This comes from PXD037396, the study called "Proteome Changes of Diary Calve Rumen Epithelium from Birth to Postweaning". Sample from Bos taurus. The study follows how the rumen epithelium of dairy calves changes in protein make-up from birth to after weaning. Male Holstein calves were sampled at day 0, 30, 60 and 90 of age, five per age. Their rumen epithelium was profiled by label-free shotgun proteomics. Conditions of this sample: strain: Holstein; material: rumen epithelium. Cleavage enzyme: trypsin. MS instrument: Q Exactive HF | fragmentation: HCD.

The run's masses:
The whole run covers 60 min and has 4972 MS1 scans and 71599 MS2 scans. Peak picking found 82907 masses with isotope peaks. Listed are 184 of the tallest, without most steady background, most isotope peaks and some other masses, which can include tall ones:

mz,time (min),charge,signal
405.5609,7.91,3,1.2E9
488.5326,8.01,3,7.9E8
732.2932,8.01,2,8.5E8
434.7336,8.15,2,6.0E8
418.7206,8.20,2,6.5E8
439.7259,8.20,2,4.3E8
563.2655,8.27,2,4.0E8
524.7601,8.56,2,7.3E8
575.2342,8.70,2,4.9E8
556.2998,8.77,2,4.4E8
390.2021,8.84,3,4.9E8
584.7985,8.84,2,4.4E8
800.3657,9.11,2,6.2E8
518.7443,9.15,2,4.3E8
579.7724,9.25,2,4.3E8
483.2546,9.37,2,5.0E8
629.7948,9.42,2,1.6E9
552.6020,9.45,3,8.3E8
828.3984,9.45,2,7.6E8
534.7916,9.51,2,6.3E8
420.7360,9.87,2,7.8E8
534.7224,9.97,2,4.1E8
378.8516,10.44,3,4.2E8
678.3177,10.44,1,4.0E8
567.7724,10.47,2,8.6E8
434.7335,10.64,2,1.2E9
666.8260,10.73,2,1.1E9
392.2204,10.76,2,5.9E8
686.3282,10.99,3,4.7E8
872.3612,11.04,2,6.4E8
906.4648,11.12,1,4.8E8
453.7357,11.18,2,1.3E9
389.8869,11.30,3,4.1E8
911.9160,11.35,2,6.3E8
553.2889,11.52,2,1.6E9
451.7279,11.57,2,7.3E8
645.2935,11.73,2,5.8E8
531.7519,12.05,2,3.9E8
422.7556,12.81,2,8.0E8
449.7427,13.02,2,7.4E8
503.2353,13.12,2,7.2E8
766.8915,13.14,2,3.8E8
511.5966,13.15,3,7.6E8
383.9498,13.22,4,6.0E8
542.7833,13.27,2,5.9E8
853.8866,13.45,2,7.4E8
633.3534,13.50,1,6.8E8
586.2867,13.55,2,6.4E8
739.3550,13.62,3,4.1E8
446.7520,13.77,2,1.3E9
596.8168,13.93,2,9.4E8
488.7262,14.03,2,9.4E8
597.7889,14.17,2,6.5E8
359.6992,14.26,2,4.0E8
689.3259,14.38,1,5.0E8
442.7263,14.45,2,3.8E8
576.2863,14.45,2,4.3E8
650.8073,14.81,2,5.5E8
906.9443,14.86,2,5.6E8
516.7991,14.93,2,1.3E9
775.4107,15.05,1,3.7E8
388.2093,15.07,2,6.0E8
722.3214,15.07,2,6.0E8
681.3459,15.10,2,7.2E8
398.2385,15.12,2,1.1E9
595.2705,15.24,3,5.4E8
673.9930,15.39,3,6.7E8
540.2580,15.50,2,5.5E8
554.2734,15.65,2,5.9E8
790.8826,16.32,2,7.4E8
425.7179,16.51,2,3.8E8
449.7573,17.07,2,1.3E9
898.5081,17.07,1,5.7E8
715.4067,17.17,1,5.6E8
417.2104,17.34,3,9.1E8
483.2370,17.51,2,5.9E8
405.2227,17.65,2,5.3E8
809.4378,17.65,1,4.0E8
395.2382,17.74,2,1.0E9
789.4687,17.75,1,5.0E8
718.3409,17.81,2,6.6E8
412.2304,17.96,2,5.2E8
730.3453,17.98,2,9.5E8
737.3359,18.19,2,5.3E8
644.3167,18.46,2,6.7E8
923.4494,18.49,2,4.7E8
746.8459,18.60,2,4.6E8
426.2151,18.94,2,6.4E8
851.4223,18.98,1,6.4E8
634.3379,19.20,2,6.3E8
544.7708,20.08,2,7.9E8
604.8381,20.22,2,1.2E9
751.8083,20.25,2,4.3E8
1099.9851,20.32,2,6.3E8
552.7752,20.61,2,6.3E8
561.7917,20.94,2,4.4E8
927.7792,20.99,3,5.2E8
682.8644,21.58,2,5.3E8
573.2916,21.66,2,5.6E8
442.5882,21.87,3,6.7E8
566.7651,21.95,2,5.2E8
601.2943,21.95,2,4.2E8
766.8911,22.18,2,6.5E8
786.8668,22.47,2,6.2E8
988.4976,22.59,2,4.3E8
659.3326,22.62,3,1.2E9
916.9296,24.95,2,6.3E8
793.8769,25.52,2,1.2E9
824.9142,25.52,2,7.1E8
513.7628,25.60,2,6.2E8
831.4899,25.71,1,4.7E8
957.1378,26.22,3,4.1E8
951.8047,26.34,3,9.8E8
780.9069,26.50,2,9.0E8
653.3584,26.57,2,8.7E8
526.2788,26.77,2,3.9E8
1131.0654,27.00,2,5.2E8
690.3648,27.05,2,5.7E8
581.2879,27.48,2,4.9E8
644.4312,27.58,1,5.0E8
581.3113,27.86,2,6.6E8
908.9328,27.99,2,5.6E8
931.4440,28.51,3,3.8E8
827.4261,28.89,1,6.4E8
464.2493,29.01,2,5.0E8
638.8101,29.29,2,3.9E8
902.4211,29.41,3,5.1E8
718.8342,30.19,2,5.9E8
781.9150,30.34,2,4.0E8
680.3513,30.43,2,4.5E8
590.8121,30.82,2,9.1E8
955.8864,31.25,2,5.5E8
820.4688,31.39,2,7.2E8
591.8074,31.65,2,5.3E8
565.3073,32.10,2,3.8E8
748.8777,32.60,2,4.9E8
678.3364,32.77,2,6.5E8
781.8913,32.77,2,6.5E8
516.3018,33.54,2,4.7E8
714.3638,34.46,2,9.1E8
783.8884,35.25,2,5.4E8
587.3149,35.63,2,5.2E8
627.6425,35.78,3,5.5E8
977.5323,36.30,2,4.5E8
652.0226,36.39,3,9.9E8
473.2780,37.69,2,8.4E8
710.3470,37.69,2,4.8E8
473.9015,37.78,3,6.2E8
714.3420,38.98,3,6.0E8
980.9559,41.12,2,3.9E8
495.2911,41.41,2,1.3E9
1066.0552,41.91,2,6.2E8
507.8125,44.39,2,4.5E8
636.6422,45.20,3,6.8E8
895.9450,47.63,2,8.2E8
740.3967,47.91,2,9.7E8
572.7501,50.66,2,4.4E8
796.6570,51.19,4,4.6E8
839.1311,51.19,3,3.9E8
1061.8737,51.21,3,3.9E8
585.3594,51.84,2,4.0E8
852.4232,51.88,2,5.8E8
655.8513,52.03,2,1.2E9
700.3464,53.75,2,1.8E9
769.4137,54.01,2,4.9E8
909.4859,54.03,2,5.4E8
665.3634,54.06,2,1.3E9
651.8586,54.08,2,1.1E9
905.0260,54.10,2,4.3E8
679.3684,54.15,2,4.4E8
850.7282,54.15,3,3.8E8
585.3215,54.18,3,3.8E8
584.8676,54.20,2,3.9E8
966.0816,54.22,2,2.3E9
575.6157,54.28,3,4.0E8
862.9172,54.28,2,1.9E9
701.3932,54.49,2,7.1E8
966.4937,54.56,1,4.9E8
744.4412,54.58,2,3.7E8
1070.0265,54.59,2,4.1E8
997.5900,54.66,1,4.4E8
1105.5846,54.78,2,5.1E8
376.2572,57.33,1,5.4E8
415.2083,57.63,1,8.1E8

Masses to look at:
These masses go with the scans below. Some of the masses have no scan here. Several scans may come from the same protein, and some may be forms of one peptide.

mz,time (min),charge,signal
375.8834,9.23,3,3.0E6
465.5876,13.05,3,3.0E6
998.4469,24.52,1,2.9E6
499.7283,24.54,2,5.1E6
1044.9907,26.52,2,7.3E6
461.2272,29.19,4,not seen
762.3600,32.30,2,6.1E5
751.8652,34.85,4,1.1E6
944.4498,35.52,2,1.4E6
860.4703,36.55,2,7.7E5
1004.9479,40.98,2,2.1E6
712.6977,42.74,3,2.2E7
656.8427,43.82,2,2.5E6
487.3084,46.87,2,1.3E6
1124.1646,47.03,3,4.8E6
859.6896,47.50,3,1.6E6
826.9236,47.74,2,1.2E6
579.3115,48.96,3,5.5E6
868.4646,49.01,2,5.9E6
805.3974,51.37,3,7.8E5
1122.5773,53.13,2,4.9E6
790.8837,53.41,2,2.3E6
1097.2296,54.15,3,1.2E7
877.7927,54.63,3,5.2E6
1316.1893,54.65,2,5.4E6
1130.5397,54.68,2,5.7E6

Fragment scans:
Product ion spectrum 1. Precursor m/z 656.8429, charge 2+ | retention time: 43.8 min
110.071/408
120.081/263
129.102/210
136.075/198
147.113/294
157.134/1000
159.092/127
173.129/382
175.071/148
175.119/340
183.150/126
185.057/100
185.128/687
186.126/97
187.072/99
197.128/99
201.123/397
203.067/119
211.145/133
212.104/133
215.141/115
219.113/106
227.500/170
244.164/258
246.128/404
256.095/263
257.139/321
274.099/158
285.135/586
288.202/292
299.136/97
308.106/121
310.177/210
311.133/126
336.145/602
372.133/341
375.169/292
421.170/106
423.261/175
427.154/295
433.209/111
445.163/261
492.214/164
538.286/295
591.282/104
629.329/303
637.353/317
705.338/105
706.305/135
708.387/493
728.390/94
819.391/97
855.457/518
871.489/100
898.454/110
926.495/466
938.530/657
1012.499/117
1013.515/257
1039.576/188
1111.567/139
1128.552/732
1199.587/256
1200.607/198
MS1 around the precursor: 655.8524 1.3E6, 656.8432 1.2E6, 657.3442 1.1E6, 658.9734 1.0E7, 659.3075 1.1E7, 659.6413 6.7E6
Peptide matches:
  LAN(+0.98)SAFAVDLYK (secure, 99%)
Source protein: Serpin B5 (SERPINB5, A0A3Q1NF64)
Annotation:
| m/z | ion |
|---|---|
| 120.081 | F immonium |
| 129.102 | y_1-H2O |
| 136.075 | Y immonium |
| 147.113 | y_1 |
| 157.134 | a_2 |
| 185.128 | b_2 |
| 310.177 | y_2 |
| 421.170 | int(N(+0.98)SAF) |
| 423.261 | y_3 |
| 433.209 | int(FAVD) |
| 538.286 | y_4 |
| 637.353 | y_5 |
| 708.387 | y_6 |
| 855.457 | y_7 |
| 926.495 | y_8 |
| 1013.515 | y_9 |
| 1128.552 | y_10 |
| 1199.587 | y_11 |

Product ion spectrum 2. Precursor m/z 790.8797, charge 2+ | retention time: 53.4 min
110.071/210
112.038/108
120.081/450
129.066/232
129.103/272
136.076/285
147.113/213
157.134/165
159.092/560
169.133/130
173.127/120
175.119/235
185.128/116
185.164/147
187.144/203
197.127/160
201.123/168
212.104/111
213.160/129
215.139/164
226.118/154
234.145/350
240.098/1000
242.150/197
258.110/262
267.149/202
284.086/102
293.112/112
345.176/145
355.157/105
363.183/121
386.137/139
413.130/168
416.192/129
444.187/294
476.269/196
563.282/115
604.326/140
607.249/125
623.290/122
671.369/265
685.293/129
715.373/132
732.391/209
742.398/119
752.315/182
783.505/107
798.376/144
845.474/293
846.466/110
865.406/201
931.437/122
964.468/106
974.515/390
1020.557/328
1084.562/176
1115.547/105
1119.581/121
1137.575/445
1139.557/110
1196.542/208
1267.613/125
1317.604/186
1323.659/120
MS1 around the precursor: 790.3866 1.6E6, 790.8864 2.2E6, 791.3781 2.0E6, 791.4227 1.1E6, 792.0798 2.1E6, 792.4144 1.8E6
Peptide matches:
  (+42.01)-SQWYELQQLESK (secure, 99%)
Source protein: Signal transducer and activator of transcription (STAT1, A0A3Q1ME65)
Annotation:
| m/z | ion |
|---|---|
| 129.103 | y_1-H2O |
| 136.076 | Y immonium |
| 147.113 | y_1 |
| 159.092 | W immonium |
| 234.145 | y_2 |
| 240.098 | b_2-H2O |
| 242.150 | int(LQ) |
| 258.110 | b_2 |
| 293.112 | int(YE) |
| 345.176 | y_3-H2O |
| 363.183 | y_3 |
| 416.192 | a_3 |
| 444.187 | b_3 |
| 476.269 | y_4 |
| 604.326 | y_5 |
| 607.249 | b_4 |
| 715.373 | y_6-NH3 |
| 732.391 | y_6 |
| 845.474 | y_7 |
| 974.515 | y_8 |
| 1119.581 | y_9-H2O |
| 1137.575 | y_9 |
| 1323.659 | y_10 |

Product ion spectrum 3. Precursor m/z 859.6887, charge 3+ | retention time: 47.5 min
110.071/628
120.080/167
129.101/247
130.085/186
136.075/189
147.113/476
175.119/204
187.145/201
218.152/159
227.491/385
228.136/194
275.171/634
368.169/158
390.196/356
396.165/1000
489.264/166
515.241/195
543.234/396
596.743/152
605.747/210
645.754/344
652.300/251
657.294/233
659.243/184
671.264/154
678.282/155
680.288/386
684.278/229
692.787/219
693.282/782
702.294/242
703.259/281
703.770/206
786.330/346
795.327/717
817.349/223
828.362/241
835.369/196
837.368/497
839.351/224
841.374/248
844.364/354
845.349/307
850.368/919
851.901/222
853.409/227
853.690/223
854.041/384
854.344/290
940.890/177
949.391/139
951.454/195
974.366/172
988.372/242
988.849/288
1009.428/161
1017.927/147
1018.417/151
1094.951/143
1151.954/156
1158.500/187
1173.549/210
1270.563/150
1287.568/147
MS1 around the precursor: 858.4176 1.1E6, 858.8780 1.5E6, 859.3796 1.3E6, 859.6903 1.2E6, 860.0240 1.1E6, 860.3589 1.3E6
Peptide matches: no reliable match

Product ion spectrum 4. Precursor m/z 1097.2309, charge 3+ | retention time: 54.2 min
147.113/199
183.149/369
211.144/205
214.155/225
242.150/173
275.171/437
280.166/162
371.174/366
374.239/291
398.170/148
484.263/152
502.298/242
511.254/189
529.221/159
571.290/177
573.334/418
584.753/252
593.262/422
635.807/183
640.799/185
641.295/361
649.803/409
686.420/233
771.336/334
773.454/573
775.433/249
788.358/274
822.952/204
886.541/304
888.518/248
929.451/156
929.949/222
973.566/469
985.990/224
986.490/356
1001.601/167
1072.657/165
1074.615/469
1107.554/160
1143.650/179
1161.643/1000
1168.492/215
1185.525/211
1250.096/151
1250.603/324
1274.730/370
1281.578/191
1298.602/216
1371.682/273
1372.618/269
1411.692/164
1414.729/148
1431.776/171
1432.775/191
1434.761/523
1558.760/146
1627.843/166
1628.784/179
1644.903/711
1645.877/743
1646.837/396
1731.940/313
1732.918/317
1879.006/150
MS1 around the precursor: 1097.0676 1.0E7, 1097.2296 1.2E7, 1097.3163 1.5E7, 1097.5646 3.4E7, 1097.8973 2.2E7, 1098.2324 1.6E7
Peptide matches:
  QLC(+57.02)EKEPADNILFSPIC(+57.02)LSTSLSLAQVGAK (secure, 99%)
Source protein: Serpin B5 (SERPINB5, A0A3Q1NF64)
Annotation:
| m/z | ion |
|---|---|
| 147.113 | y_1 |
| 183.149 | int(PI-CO) |
| 211.144 | int(PI) |
| 214.155 | a_2 |
| 242.150 | b_2 |
| 275.171 | y_3 |
| 371.174 | int(PIC(+57.02)) |
| 374.239 | y_4 |
| 502.298 | y_5 |
| 511.254 | int(PADNI) |
| 571.290 | int(PIC(+57.02)LS) |
| 573.334 | y_6 |
| 584.753 | b_10-NH3²⁺ |
| 593.262 | b_10²⁺ |
| 640.799 | b_11-H2O²⁺ |
| 649.803 | b_11²⁺ |
| 686.420 | y_7 |
| 771.336 | b_6-NH3 |
| 773.454 | y_8 |
| 788.358 | b_6 |
| 822.952 | y_16²⁺ |
| 886.541 | y_9 |
| 973.566 | y_10 |
| 1074.615 | y_11 |
| 1143.650 | y_12-H2O |
| 1161.643 | y_12 |
| 1168.492 | b_10-NH3 |
| 1185.525 | b_10 |
| 1250.603 | b_22-NH3²⁺ |
| 1274.730 | y_13 |
| 1281.578 | b_11-NH3 |
| 1298.602 | b_11 |
| 1411.692 | b_12 |
| 1434.761 | y_14 |
| 1558.760 | b_13 |
| 1644.903 | y_16 |
| 1731.940 | y_17 |
| 1879.006 | y_18 |

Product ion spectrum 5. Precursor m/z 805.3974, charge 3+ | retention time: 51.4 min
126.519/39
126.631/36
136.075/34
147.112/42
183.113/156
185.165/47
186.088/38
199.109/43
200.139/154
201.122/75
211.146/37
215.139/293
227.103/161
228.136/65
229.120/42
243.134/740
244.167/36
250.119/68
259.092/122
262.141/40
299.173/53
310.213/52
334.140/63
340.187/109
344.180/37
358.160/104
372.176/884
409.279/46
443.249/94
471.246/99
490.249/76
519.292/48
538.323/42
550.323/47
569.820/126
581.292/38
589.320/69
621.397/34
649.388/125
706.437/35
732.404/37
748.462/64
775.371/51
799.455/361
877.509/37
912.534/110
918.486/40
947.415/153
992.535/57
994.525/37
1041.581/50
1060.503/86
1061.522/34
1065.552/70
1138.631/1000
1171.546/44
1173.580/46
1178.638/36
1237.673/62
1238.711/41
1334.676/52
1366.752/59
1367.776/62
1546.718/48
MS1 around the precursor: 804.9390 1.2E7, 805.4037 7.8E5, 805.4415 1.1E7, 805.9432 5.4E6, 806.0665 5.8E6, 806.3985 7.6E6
Peptide matches:
  (-17.03)-QVLGQM(+15.99)VIDEELLGDGHSYSPK (probable, 90%)
Source protein: Proteasome subunit beta type-4 (PSMB4, Q3T108)
Annotation:
| m/z | ion |
|---|---|
| 136.075 | Y immonium |
| 147.112 | y_1 |
| 183.113 | a_2 |
| 244.167 | y_2 |
| 581.292 | y_5 |
| 775.371 | y_7 |
| 947.415 | y_9 |
| 1060.503 | y_10 |
| 1173.580 | y_11 |
| 1546.718 | y_14 |
Probably co-isolated: IEEVPELPLVVEDK/2 at m/z 804.94, with b_2 243.134, y_2 262.141, b_3 372.176, b_4 471.246, y_4 490.249, y_5 589.320, y_7 799.455, y_8 912.534, y_9 1041.581, y_10 1138.631, y_12 1366.752

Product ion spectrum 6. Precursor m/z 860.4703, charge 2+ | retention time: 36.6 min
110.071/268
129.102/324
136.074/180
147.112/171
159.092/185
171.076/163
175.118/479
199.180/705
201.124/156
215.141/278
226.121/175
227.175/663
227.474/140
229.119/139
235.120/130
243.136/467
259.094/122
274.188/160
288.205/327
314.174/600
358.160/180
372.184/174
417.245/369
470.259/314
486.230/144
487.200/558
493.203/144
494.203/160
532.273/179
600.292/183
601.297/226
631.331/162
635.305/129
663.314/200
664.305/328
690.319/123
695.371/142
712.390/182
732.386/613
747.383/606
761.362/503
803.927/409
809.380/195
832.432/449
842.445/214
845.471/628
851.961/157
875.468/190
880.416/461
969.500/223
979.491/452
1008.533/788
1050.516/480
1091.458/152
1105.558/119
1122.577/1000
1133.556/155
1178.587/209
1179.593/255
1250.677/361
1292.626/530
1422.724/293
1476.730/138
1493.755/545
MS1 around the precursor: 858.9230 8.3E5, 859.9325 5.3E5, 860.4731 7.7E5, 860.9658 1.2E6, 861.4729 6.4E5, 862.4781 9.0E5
Peptide matches:
  ILAGDKNYITVDELR (secure, 99%)
Source protein: Alpha-actinin-1 (ACTN1, Q3B7N2)
Annotation:
| m/z | ion |
|---|---|
| 136.074 | Y immonium |
| 175.118 | y_1 |
| 199.180 | a_2 |
| 201.124 | int(TV) |
| 215.141 | int(IT) |
| 227.175 | b_2 |
| 243.136 | int(EL) |
| 288.205 | y_2 |
| 358.160 | int(DEL) |
| 417.245 | y_3 |
| 470.259 | b_5 |
| 532.273 | y_4 |
| 695.371 | b_7-NH3 |
| 712.390 | b_7 |
| 732.386 | y_6 |
| 747.383 | y_13²⁺ |
| 803.927 | y_14²⁺ |
| 845.471 | y_7 |
| 851.961 | precursor-NH3²⁺ |
| 875.468 | b_8 |
| 1008.533 | y_8 |
| 1105.558 | y_9-NH3 |
| 1122.577 | y_9 |
| 1250.677 | y_10 |
| 1422.724 | y_12 |
| 1476.730 | y_13-NH3 |
| 1493.755 | y_13 |

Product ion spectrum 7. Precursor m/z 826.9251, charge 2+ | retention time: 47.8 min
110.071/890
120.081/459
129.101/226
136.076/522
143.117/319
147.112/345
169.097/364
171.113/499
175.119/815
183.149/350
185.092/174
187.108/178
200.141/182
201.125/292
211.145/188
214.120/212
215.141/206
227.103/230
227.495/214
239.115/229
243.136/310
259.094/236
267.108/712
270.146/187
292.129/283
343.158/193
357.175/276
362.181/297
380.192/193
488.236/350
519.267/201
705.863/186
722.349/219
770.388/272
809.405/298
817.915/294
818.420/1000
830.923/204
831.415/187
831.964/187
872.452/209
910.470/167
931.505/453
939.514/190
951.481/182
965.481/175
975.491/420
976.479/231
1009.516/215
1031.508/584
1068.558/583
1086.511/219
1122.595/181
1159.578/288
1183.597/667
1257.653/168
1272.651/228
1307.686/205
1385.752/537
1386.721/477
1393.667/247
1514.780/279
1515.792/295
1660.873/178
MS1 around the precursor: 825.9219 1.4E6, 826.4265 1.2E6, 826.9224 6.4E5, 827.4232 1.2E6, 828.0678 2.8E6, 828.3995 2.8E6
Peptide matches:
  IENIDHLGFYIYR (secure, 99%)
Source protein: Integral membrane protein 2B (ITM2B, Q3T0P7)
Annotation:
| m/z | ion |
|---|---|
| 110.071 | H immonium |
| 120.081 | F immonium |
| 136.076 | Y immonium |
| 175.119 | y_1 |
| 215.141 | a_2 |
| 243.136 | b_2 |
| 357.175 | b_3 |
| 705.863 | y_11²⁺ |
| 722.349 | b_6 |
| 770.388 | y_12²⁺ |
| 817.915 | precursor-H2O²⁺ |
| 818.420 | y_6 |
| 931.505 | y_7 |
| 1068.558 | y_8 |
| 1183.597 | y_9 |

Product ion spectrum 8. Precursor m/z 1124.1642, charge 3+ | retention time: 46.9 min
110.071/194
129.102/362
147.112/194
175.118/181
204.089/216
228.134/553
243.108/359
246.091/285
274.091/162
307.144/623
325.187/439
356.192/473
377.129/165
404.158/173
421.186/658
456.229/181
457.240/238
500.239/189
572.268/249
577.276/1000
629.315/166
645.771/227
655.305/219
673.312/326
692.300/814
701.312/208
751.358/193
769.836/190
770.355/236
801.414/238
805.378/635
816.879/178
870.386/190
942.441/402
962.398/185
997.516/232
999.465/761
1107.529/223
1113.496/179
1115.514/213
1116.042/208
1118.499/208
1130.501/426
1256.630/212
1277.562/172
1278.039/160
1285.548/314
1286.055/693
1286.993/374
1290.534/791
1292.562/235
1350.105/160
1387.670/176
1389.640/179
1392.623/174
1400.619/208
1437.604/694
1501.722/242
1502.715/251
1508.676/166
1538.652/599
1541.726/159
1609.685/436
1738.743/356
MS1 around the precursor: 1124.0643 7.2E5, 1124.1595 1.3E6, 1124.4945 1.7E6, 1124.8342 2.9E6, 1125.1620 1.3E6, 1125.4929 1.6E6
Peptide matches:
  INQTDTKPVQMMNMEATFC(+57.02)MGHIDGVNC(+57.02)K (secure, 99%)
Source protein: Serpin B5 (SERPINB5, A0A3Q1NF64)
Annotation:
| m/z | ion |
|---|---|
| 110.071 | H immonium |
| 129.102 | y_1-H2O |
| 147.112 | y_1 |
| 228.134 | b_2 |
| 243.108 | int(NQ) |
| 246.091 | int(MN) |
| 307.144 | y_2 |
| 325.187 | int(PVQ) |
| 356.192 | b_3 |
| 377.129 | int(MMN) |
| 404.158 | y_3-NH3 |
| 421.186 | y_3 |
| 456.229 | int(PVQM) |
| 457.240 | b_4 |
| 500.239 | y_9²⁺ |
| 572.268 | b_5 |
| 577.276 | y_5 |
| 645.771 | y_11²⁺ |
| 655.305 | b_6-H2O |
| 673.312 | b_6 |
| 692.300 | y_6 |
| 701.312 | int(PVQMMN) |
| 751.358 | b_13²⁺ |
| 769.836 | y_13²⁺ |
| 801.414 | b_7 |
| 805.378 | y_7 |
| 816.879 | b_14²⁺ |
| 942.441 | y_8 |
| 997.516 | b_9 |
| 999.465 | y_9 |
| 1113.496 | y_10-NH3 |
| 1118.499 | precursor-NH3³⁺ |
| 1130.501 | y_10 |
| 1256.630 | b_11 |
| 1285.548 | y_22²⁺ |
| 1286.055 | y_22²⁺ isotope |
| 1290.534 | y_11 |
| 1387.670 | b_12 |
| 1437.604 | y_12 |
| 1501.722 | b_13 |
| 1502.715 | b_13 isotope |
| 1538.652 | y_13 |
| 1609.685 | y_14 |
| 1738.743 | y_15 |

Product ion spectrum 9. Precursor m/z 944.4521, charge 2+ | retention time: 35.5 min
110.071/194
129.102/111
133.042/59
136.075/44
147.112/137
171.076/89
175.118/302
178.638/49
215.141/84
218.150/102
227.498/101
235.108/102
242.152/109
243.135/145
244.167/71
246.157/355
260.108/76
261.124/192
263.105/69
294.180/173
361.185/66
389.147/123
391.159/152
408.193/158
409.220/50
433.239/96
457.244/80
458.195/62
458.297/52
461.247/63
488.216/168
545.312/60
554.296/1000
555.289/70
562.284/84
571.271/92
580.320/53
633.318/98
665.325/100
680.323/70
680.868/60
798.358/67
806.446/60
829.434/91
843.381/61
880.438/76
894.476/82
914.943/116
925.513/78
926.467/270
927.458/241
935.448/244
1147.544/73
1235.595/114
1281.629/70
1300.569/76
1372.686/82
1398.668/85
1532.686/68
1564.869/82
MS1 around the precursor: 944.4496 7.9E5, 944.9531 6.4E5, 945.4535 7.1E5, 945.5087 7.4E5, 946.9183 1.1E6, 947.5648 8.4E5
Peptide matches:
  ELIC(+57.02)HC(+57.02)LDTIAESQAK (secure, 99%)
Source protein: DNA repair protein XRCC4 (XRCC4, A0AAA9T4X6)
Annotation:
| m/z | ion |
|---|---|
| 110.071 | H immonium |
| 129.102 | y_1-H2O |
| 133.042 | C(cam) immonium |
| 147.112 | y_1 |
| 215.141 | a_2 |
| 218.150 | y_2 |
| 243.135 | b_2 |
| 433.239 | y_4 |
| 562.284 | y_5 |
| 633.318 | y_6 |
| 829.434 | y_8-H2O |
| 935.448 | precursor-H2O²⁺ |
| 1235.595 | y_11 |
| 1532.686 | y_13 |

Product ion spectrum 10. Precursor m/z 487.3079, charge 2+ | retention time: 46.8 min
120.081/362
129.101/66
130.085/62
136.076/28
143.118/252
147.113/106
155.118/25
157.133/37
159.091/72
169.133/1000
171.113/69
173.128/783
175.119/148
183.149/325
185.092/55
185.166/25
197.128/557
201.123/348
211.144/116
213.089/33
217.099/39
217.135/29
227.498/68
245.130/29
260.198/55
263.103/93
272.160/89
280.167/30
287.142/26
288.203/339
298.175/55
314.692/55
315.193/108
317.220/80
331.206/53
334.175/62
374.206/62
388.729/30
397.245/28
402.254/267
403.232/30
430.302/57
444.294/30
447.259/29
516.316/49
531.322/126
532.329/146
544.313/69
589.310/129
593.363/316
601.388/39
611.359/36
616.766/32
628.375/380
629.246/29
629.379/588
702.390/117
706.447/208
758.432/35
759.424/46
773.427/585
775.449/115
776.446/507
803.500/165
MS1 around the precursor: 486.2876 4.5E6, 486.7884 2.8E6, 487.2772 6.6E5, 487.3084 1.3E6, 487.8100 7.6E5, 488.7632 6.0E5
Peptide matches:
  GIPIYLGIK (secure, 99%)
Source protein: Interleukin-1 (IL36G, F1MYY4)
Annotation:
| m/z | ion |
|---|---|
| 129.101 | y_1-H2O |
| 130.085 | y_1-NH3 |
| 136.076 | Y immonium |
| 143.118 | a_2 |
| 147.113 | y_1 |
| 171.113 | b_2 |
| 260.198 | y_2 |
| 317.220 | y_3 |
| 402.254 | y_7²⁺ |
| 430.302 | y_4 |
| 516.316 | a_5 |
| 544.313 | b_5 |
| 593.363 | y_5 |
| 706.447 | y_6 |
| 803.500 | y_7 |

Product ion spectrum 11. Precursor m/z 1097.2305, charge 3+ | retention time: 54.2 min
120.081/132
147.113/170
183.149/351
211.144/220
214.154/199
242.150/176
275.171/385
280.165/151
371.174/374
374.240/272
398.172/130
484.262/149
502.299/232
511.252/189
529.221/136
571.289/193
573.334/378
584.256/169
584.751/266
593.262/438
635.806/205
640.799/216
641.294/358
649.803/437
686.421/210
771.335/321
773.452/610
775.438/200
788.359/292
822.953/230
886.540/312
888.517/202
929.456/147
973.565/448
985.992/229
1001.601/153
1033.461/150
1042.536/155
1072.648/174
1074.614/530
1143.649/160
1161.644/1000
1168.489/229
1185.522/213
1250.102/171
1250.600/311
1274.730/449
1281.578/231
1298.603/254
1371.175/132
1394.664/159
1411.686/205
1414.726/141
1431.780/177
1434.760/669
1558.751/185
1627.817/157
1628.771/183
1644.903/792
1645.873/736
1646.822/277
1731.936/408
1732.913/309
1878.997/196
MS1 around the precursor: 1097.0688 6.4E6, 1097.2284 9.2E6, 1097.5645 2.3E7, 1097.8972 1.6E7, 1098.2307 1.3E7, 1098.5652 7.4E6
Same precursor as scan 4 and at about the same time. The peaks in common include that scan's y_11, y_12, y_13, y_14, y_16, y_16²⁺, y_17 and y_18.
Peptide matches:
  QLC(+57.02)EKEPADNILFSPIC(+57.02)LSTSLSLAQVGAK (secure, 99%)
Source protein: Serpin B5 (SERPINB5, A0A3Q1NF64)
Annotation:
| m/z | ion |
|---|---|
| 120.081 | F immonium |
| 147.113 | y_1 |
| 183.149 | int(PI-CO) |
| 211.144 | int(PI) |
| 214.154 | a_2 |
| 242.150 | b_2 |
| 275.171 | y_3 |
| 371.174 | int(PIC(+57.02)) |
| 374.240 | y_4 |
| 484.262 | int(PIC(+57.02)L) |
| 502.299 | y_5 |
| 511.252 | int(PADNI) |
| 571.289 | int(PIC(+57.02)LS) |
| 573.334 | y_6 |
| 584.256 | b_10-H2O²⁺ |
| 584.751 | b_10-NH3²⁺ |
| 593.262 | b_10²⁺ |
| 640.799 | b_11-H2O²⁺ |
| 641.294 | b_11-NH3²⁺ |
| 649.803 | b_11²⁺ |
| 686.421 | y_7 |
| 771.335 | b_6-NH3 |
| 773.452 | y_8 |
| 788.359 | b_6 |
| 822.953 | y_16²⁺ |
| 886.540 | y_9 |
| 973.565 | y_10 |
| 1074.614 | y_11 |
| 1161.644 | y_12 |
| 1168.489 | b_10-NH3 |
| 1185.522 | b_10 |
| 1250.600 | b_22-NH3²⁺ |
| 1274.730 | y_13 |
| 1281.578 | b_11-NH3 |
| 1298.603 | b_11 |
| 1394.664 | b_12-NH3 |
| 1411.686 | b_12 |
| 1434.760 | y_14 |
| 1558.751 | b_13 |
| 1628.771 | b_14-NH3 |
| 1644.903 | y_16 |
| 1731.936 | y_17 |
| 1878.997 | y_18 |

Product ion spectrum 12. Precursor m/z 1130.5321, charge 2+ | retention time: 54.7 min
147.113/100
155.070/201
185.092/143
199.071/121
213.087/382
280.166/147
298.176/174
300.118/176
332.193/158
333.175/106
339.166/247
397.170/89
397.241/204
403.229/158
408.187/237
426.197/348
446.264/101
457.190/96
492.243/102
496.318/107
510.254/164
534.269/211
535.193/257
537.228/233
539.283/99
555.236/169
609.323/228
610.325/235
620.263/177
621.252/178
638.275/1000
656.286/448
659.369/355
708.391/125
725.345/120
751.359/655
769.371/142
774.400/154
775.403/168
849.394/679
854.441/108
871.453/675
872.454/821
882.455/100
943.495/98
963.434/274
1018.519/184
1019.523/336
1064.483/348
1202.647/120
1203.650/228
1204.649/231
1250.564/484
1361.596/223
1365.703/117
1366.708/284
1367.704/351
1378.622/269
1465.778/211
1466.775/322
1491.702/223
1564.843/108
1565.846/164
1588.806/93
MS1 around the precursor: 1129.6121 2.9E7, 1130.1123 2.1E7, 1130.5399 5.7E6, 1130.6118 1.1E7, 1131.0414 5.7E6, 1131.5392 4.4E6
Peptide matches:
  (-17.03)-QLNSETLLQWTNPSMMANAK (secure, 99%)
Source protein: Serpin B5 (SERPINB5, A0A3Q1NF64)
Annotation:
| m/z | ion |
|---|---|
| 147.113 | y_1 |
| 185.092 | int(PS) |
| 332.193 | y_3 |
| 339.166 | b_3 |
| 403.229 | y_4 |
| 408.187 | b_4-H2O |
| 426.197 | b_4 |
| 534.269 | y_5 |
| 537.228 | b_5-H2O |
| 555.236 | b_5 |
| 638.275 | b_6-H2O |
| 656.286 | b_6 |
| 751.359 | b_7-H2O |
| 769.371 | b_7 |
| 849.394 | y_8 |
| 882.455 | b_8 |
| 963.434 | y_9 |
| 1064.483 | y_10 |
| 1250.564 | y_11 |
| 1361.596 | y_12-NH3 |
| 1378.622 | y_12 |
| 1491.702 | y_13 |

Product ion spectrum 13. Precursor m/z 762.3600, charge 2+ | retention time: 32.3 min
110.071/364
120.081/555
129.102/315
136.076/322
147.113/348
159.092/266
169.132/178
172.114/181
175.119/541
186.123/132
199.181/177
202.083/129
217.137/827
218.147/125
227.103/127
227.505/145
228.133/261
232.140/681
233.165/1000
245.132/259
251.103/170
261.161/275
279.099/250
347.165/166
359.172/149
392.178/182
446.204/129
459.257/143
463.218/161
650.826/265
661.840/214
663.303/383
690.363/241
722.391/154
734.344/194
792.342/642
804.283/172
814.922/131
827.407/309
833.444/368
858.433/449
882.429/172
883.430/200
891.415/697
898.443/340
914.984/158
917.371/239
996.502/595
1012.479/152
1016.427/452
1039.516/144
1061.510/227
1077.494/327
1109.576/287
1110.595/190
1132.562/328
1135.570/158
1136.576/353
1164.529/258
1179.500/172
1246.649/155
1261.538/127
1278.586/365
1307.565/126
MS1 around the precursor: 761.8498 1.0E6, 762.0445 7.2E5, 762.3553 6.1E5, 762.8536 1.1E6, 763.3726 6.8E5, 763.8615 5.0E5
Peptide matches:
  DYIAYAHSTVMPR (probable, 90%)
Source protein: DNA replication licensing factor MCM4 (MCM4, A0AAA9S1P6)
Annotation:
| m/z | ion |
|---|---|
| 110.071 | H immonium |
| 136.076 | Y immonium |
| 175.119 | y_1 |
| 251.103 | a_2 |
| 279.099 | b_2 |
| 392.178 | b_3 |
| 463.218 | b_4 |
| 690.363 | y_6 |
| 827.407 | y_7 |
| 898.443 | y_8 |
| 1061.510 | y_9 |
| 1132.562 | y_10 |

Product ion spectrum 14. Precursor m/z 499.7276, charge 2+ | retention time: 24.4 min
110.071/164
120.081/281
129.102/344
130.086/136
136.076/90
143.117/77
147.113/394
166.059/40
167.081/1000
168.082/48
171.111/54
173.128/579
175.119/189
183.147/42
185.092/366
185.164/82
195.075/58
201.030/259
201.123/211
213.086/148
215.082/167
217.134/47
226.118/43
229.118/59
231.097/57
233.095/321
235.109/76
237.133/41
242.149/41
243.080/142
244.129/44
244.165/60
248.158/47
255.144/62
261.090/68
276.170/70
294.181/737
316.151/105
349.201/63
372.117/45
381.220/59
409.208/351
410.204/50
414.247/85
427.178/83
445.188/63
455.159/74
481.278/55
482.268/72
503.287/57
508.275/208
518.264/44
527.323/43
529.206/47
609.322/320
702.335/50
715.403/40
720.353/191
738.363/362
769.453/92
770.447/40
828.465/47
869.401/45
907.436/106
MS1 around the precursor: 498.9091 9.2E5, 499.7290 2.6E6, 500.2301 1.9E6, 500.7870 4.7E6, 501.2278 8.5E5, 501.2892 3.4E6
Peptide matches:
  EMETVDFK (secure, 99%)
Source protein: Serpin B5 (SERPINB5, A0A3Q1NF64)
Annotation:
| m/z | ion |
|---|---|
| 120.081 | F immonium |
| 129.102 | y_1-H2O |
| 130.086 | y_1-NH3 |
| 147.113 | y_1 |
| 233.095 | a_2 |
| 243.080 | b_2-H2O |
| 261.090 | b_2 |
| 276.170 | y_2-H2O |
| 294.181 | y_2 |
| 316.151 | int(TVD) |
| 372.117 | b_3-H2O |
| 409.208 | y_3 |
| 508.275 | y_4 |
| 609.322 | y_5 |
| 720.353 | y_6-H2O |
| 738.363 | y_6 |
| 869.401 | y_7 |

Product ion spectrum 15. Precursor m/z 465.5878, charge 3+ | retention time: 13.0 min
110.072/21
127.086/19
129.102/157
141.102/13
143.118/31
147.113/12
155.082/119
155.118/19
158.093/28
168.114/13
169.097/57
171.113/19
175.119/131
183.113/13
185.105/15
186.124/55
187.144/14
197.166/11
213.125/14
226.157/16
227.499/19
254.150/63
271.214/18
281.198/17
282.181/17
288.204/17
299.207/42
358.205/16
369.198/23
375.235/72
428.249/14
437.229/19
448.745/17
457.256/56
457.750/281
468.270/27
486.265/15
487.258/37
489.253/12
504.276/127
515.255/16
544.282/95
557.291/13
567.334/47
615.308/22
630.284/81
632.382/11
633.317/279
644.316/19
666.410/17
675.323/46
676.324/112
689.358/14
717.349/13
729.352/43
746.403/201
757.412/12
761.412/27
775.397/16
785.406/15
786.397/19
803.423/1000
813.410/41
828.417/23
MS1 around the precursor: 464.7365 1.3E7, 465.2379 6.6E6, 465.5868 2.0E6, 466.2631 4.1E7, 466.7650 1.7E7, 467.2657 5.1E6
Peptide matches:
  RASAEDVVVVHGR (probable, 90%)
Source protein: Acetyl-CoA acyltransferase 1 (ACAA1, Q3ZC41)
Annotation:
| m/z | ion |
|---|---|
| 110.072 | H immonium |
| 158.093 | b_3²⁺ |
| 175.119 | y_1 |
| 185.105 | y_3²⁺ |
| 369.198 | y_3 |
| 468.270 | y_4 |
| 487.258 | a_5 |
| 515.255 | b_5 |
| 567.334 | y_5 |
| 630.284 | b_6 |
| 666.410 | y_6 |
| 729.352 | b_7 |
| 828.417 | b_8 |
Probably co-isolated: KGIEESLR/2 at m/z 466.26, with b_2 186.124, y_2 288.204, b_3 299.207, y_3 375.235, b_4 428.249, y_4 504.276, b_5 557.291, y_5 633.317, y_6 746.403, b_7 757.412, y_7 803.423

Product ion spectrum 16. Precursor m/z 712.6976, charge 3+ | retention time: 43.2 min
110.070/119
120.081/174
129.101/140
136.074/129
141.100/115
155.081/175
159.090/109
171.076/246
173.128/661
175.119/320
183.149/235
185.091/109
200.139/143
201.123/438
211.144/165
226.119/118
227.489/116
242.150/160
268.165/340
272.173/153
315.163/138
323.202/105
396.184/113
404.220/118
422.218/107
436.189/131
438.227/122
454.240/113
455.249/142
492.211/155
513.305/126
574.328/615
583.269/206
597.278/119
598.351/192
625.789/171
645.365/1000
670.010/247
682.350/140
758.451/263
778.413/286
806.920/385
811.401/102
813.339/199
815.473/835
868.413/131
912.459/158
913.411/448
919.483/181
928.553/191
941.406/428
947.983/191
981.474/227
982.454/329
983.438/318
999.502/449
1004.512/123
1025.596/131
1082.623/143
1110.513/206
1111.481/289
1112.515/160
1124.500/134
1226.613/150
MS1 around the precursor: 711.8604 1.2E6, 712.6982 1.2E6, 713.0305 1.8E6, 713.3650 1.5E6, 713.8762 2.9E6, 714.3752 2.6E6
Peptide matches: unidentified

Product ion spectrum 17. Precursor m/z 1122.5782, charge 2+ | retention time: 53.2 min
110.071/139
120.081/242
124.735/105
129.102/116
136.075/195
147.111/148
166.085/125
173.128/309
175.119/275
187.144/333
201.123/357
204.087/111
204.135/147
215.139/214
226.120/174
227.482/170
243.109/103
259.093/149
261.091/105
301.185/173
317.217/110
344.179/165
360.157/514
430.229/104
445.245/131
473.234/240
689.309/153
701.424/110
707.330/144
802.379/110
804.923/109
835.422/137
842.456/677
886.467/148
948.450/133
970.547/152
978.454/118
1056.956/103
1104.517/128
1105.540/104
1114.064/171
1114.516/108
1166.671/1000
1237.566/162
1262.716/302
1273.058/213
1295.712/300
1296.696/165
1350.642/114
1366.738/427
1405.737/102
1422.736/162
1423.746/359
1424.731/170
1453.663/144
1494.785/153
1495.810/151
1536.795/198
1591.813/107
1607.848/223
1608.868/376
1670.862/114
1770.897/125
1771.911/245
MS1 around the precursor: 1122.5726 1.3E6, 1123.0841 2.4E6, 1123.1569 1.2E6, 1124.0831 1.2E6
Peptide matches:
  IMDLYNQAEPVKPFLFYR (secure, 99%)
Source protein: Interleukin-1 (IL36G, F1MYY4)
Annotation:
| m/z | ion |
|---|---|
| 120.081 | F immonium |
| 136.075 | Y immonium |
| 175.119 | y_1 |
| 243.109 | int(NQ) |
| 360.157 | b_3 |
| 445.245 | a_4 |
| 473.234 | b_4 |
| 804.923 | y_13²⁺ |
| 842.456 | y_6 |
| 886.467 | y_14²⁺ |
| 970.547 | y_7 |
| 1114.064 | precursor-NH3²⁺ |
| 1166.671 | y_9 |
| 1295.712 | y_10 |
| 1366.738 | y_11 |
| 1494.785 | y_12 |
| 1591.813 | y_13-NH3 |
| 1608.868 | y_13 |
| 1771.911 | y_14 |

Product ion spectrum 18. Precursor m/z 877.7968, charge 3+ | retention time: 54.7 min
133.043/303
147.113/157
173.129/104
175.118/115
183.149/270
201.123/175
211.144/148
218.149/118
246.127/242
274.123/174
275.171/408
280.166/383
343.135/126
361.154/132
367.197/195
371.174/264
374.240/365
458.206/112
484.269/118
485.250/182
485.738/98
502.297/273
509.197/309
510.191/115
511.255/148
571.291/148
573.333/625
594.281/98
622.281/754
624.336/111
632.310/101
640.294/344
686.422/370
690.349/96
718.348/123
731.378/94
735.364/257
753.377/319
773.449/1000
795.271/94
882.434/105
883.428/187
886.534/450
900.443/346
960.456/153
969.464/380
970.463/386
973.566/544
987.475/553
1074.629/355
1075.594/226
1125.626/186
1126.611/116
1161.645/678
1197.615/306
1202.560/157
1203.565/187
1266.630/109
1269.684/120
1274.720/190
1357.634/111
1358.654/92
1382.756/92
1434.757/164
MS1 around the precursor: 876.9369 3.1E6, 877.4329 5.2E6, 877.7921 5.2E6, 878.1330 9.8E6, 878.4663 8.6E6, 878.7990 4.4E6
Compared with scan 11, this peptide measures about 658.30 Da lighter. The peaks in common include scan 11's y_6, y_7, y_8, y_9, y_10, y_12, y_13 and y_14. Moved by the same mass: scan 11's b_11 to 640.294 (b_6 here), b_12 to 753.377 (b_7 here), b_13 to 900.443 (b_8 here).
Peptide matches:
  EPADNILFSPIC(+57.02)LSTSLSLAQVGAK (secure, 99%)
Source protein: Serpin B5 (SERPINB5, A0A3Q1NF64)
Annotation:
| m/z | ion |
|---|---|
| 133.043 | C(cam) immonium |
| 147.113 | y_1 |
| 183.149 | int(PI-CO) |
| 201.123 | y_2-NH3 |
| 211.144 | int(PI) |
| 218.149 | y_2 |
| 246.127 | int(IC(+57.02)-CO) |
| 274.123 | int(IC(+57.02)) |
| 275.171 | y_3 |
| 361.154 | int(C(+57.02)LS) |
| 371.174 | int(PIC(+57.02)) |
| 374.240 | y_4 |
| 458.206 | int(SPIC(+57.02)) |
| 502.297 | y_5 |
| 509.197 | b_5-H2O |
| 571.291 | int(PIC(+57.02)LS) |
| 573.333 | y_6 |
| 622.281 | b_6-H2O |
| 624.336 | int(PADNIL) |
| 640.294 | b_6 |
| 686.422 | y_7 |
| 735.364 | b_7-H2O |
| 753.377 | b_7 |
| 773.449 | y_8 |
| 882.434 | b_8-H2O |
| 886.534 | y_9 |
| 900.443 | b_8 |
| 969.464 | b_9-H2O |
| 970.463 | b_9-H2O isotope |
| 973.566 | y_10 |
| 987.475 | b_9 |
| 1161.645 | y_12 |
| 1197.615 | b_11 |
| 1274.720 | y_13 |
| 1357.634 | b_12 |
| 1434.757 | y_14 |

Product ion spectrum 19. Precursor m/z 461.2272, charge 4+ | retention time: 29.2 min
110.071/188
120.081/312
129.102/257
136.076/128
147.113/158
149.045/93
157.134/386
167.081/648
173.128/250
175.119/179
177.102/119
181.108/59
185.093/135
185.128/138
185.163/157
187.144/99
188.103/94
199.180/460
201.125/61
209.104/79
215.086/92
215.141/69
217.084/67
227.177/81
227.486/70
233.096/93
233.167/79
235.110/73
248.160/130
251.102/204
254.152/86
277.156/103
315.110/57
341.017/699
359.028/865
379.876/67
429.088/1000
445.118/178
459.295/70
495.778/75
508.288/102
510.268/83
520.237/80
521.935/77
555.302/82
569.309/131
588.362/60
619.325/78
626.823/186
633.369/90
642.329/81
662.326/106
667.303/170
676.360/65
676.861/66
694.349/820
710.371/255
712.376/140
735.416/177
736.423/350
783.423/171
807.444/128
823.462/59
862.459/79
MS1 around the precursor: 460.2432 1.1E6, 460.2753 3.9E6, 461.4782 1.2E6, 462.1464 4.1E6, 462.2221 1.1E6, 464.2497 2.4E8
Peptide matches:
  EMETVDFKDKLEETK (probable, 90%)
Source protein: Serpin B5 (SERPINB5, A0A3Q1NF64)
Annotation:
| m/z | ion |
|---|---|
| 120.081 | F immonium |
| 129.102 | y_1-H2O |
| 147.113 | y_1 |
| 233.096 | a_2 |
| 248.160 | y_2 |
| 379.876 | y_9³⁺ |
| 495.778 | y_8²⁺ |
| 569.309 | y_9²⁺ |
| 619.325 | y_5 |
| 626.823 | y_10²⁺ |
| 676.360 | y_11²⁺ |
| 676.861 | y_11²⁺ isotope |
| 862.459 | y_7 |

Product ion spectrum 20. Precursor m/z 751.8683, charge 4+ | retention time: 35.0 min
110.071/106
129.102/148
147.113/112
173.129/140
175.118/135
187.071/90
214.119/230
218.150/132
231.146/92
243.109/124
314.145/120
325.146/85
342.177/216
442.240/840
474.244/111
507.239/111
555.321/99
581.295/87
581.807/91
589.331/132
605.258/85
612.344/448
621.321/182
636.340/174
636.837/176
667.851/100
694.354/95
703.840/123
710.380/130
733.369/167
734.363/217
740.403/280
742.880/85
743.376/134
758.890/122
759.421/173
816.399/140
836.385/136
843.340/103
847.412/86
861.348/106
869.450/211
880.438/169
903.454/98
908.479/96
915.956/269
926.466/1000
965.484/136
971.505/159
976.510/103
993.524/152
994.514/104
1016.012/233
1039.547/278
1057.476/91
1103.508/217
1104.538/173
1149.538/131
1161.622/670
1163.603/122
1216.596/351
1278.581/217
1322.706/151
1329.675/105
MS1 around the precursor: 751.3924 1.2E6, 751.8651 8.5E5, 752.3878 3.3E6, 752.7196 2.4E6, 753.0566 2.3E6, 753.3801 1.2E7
Peptide matches:
  DDKGTEQSITVAQDEGIRPNTTMEGLAK (probable, 90%)
Source protein: Acetyl-CoA acyltransferase 1 (ACAA1, Q3ZC41)
Annotation:
| m/z | ion |
|---|---|
| 129.102 | y_1-H2O |
| 147.113 | y_1 |
| 218.150 | y_2 |
| 694.354 | y_26⁴⁺ |
| 758.890 | y_14²⁺ |
| 816.399 | y_15²⁺ |
| 843.340 | b_8-H2O |
| 861.348 | b_8 |
| 880.438 | y_16²⁺ |
| 915.956 | y_17²⁺ |
| 965.484 | y_18²⁺ |
| 1016.012 | y_19²⁺ |
| 1057.476 | b_10-H2O |

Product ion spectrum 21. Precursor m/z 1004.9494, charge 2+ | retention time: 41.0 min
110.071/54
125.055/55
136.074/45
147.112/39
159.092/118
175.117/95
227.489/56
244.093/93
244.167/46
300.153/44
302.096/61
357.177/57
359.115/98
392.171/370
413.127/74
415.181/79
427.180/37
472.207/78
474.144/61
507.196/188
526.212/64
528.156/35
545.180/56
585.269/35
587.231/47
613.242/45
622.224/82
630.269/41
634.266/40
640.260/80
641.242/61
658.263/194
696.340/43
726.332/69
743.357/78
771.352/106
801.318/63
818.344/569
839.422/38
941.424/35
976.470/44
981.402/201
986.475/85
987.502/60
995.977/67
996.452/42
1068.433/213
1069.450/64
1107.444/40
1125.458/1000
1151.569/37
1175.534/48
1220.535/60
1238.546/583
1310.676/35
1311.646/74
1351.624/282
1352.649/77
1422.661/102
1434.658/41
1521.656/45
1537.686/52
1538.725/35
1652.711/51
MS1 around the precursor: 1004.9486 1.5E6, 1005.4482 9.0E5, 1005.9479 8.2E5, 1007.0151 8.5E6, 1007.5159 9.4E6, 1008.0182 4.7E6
Peptide matches:
  LDQDDALLGSYPVDDGC(+57.02)R (secure, 99%)
Source protein: Tubulin-folding cofactor B (TBCB, Q5E951)
Annotation:
| m/z | ion |
|---|---|
| 136.074 | Y immonium |
| 175.117 | y_1 |
| 244.093 | int(DQ) |
| 300.153 | int(DAL) |
| 302.096 | int(DDA) |
| 357.177 | b_3 |
| 392.171 | y_3 |
| 415.181 | int(DDAL) |
| 427.180 | int(PVDD) |
| 472.207 | b_4 |
| 474.144 | int(DQDD) |
| 507.196 | y_4 |
| 526.212 | y_9-NH3²⁺ |
| 587.231 | b_5 |
| 622.224 | y_5 |
| 630.269 | a_6 |
| 640.260 | b_6-H2O |
| 641.242 | b_6-NH3 |
| 658.263 | b_6 |
| 743.357 | a_7 |
| 771.352 | b_7 |
| 801.318 | y_7-NH3 |
| 818.344 | y_7 |
| 981.402 | y_8 |
| 996.452 | precursor-NH3²⁺ |
| 1068.433 | y_9 |
| 1107.444 | y_10-H2O |
| 1125.458 | y_10 |
| 1220.535 | y_11-H2O |
| 1238.546 | y_11 |
| 1351.624 | y_12 |
| 1422.661 | y_13 |
| 1537.686 | y_14 |
| 1652.711 | y_15 |

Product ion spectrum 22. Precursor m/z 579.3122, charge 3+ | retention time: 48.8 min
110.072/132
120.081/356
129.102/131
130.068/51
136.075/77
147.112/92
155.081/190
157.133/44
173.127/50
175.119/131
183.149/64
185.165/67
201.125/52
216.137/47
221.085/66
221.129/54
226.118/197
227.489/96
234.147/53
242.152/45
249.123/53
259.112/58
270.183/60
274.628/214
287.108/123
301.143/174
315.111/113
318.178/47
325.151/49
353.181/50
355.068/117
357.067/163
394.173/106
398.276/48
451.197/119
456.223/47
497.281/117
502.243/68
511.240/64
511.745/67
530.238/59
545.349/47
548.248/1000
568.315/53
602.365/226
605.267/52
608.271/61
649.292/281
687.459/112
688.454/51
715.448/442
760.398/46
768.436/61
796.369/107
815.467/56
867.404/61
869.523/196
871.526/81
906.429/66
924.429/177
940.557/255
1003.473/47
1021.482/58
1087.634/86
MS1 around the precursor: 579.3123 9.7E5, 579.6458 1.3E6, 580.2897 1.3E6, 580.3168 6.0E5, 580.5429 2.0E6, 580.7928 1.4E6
Peptide matches:
  KGVLFGLPGAFTPGC(+57.02)SK (secure, 99%)
Source protein: Peroxiredoxin-5, mitochondrial (PRDX5, Q9BGI1)
Annotation:
| m/z | ion |
|---|---|
| 120.081 | F immonium |
| 129.102 | y_1-H2O |
| 147.112 | y_1 |
| 155.081 | int(PG) |
| 216.137 | y_2-H2O |
| 221.129 | int(FT-CO) |
| 226.118 | int(PGA) |
| 234.147 | y_2 |
| 249.123 | int(FT) |
| 270.183 | int(GVL) |
| 274.628 | y_5²⁺ |
| 315.111 | int(PGC(+57.02)) |
| 318.178 | int(LFG) |
| 325.151 | y_6²⁺ |
| 394.173 | y_3 |
| 398.276 | b_4 |
| 451.197 | y_4 |
| 502.243 | y_10-H2O²⁺ |
| 511.240 | y_10²⁺ |
| 511.745 | y_10²⁺ isotope |
| 530.238 | y_5-H2O |
| 545.349 | b_5 |
| 548.248 | y_5 |
| 602.365 | b_6 |
| 649.292 | y_6 |
| 687.459 | a_7 |
| 715.448 | b_7 |
| 796.369 | y_7 |
| 867.404 | y_8 |
| 869.523 | b_9 |
| 906.429 | y_9-H2O |
| 924.429 | y_9 |
| 940.557 | b_10 |
| 1003.473 | y_10-H2O |
| 1021.482 | y_10 |
| 1087.634 | b_11 |

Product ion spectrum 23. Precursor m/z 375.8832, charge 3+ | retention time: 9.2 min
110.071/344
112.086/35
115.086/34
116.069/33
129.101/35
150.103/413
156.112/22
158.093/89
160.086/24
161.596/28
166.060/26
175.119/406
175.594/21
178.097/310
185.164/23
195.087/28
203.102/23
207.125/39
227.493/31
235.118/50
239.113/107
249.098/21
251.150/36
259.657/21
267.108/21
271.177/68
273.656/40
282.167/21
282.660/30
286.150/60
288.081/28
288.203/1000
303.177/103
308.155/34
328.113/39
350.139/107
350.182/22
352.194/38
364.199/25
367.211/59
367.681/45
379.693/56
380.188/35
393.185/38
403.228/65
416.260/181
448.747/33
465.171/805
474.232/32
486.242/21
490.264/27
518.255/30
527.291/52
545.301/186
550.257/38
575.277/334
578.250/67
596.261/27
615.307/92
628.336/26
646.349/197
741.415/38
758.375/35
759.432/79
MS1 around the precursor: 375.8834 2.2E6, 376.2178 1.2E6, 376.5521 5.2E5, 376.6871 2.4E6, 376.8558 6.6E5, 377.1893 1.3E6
Peptide matches:
  KTHLTELQR (secure, 99%)
Source protein: 2-oxoglutarate dehydrogenase complex component E1 (OGDH, Q148N0)
Annotation:
| m/z | ion |
|---|---|
| 110.071 | H immonium |
| 112.086 | R-NH3 immonium |
| 158.093 | y_1-NH3 |
| 175.119 | y_1 |
| 175.594 | b_3-NH3²⁺ |
| 282.167 | b_5-H2O²⁺ |
| 282.660 | b_5-NH3²⁺ |
| 286.150 | y_2-NH3 |
| 303.177 | y_2 |
| 350.182 | b_3-NH3 |
| 352.194 | int(THL) |
| 367.211 | b_3 |
| 403.228 | b_7-H2O²⁺ |
| 416.260 | y_3 |
| 448.747 | y_7²⁺ |
| 490.264 | y_8-H2O²⁺ |
| 527.291 | y_4-H2O |
| 545.301 | y_4 |
| 628.336 | y_5-H2O |
| 646.349 | y_5 |
| 741.415 | y_6-H2O |
| 759.432 | y_6 |

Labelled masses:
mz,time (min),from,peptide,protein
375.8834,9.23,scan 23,KTHLTELQR,OGDH
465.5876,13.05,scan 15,RASAEDVVVVHGR,ACAA1
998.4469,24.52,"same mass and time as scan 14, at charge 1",EMETVDFK,SERPINB5
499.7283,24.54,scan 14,EMETVDFK,SERPINB5
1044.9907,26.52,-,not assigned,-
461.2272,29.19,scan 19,EMETVDFKDKLEETK,SERPINB5
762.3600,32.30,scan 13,DYIAYAHSTVMPR,MCM4
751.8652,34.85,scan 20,DDKGTEQSITVAQDEGIRPNTTMEGLAK,ACAA1
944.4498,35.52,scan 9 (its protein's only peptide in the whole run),ELIC(+57.02)HC(+57.02)LDTIAESQAK,XRCC4 (rests on one peptide)
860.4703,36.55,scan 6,ILAGDKNYITVDELR,ACTN1
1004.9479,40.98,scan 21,LDQDDALLGSYPVDDGC(+57.02)R,TBCB
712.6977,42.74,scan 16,not assigned,-
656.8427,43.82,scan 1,LAN(+0.98)SAFAVDLYK,SERPINB5
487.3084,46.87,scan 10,GIPIYLGIK,IL36G
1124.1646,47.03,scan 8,INQTDTKPVQMMNMEATFC(+57.02)MGHIDGVNC(+57.02)K,SERPINB5
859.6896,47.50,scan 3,not assigned,-
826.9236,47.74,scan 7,IENIDHLGFYIYR,ITM2B
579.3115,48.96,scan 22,KGVLFGLPGAFTPGC(+57.02)SK,PRDX5
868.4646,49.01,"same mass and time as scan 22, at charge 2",KGVLFGLPGAFTPGC(+57.02)SK,PRDX5
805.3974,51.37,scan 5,(-17.03)-QVLGQM(+15.99)VIDEELLGDGHSYSPK,PSMB4
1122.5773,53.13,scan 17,IMDLYNQAEPVKPFLFYR,IL36G
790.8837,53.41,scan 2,(+42.01)-SQWYELQQLESK,STAT1
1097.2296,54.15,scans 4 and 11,QLC(+57.02)EKEPADNILFSPIC(+57.02)LSTSLSLAQVGAK,SERPINB5
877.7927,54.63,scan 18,EPADNILFSPIC(+57.02)LSTSLSLAQVGAK,SERPINB5
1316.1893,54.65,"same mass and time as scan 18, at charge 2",EPADNILFSPIC(+57.02)LSTSLSLAQVGAK,SERPINB5
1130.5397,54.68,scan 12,(-17.03)-QLNSETLLQWTNPSMMANAK,SERPINB5

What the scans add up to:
- Scans 1, 4, 8, 11, 12, 14, 18 and 19: 7 peptides of Serpin B5 (SERPINB5, A0A3Q1NF64). These scans cover residues 50-91, 159-173, 231-259 and 293-312 of its 419 residues.
- Scans 10 and 17: 2 peptides of Interleukin-1 (IL36G, F1MYY4). These scans cover residues 69-77 and 101-118 of its 174 residues.
- Scans 15 and 20: 2 peptides of Acetyl-CoA acyltransferase 1 (ACAA1, Q3ZC41). These scans cover residues 32-44 and 232-259 of its 424 residues.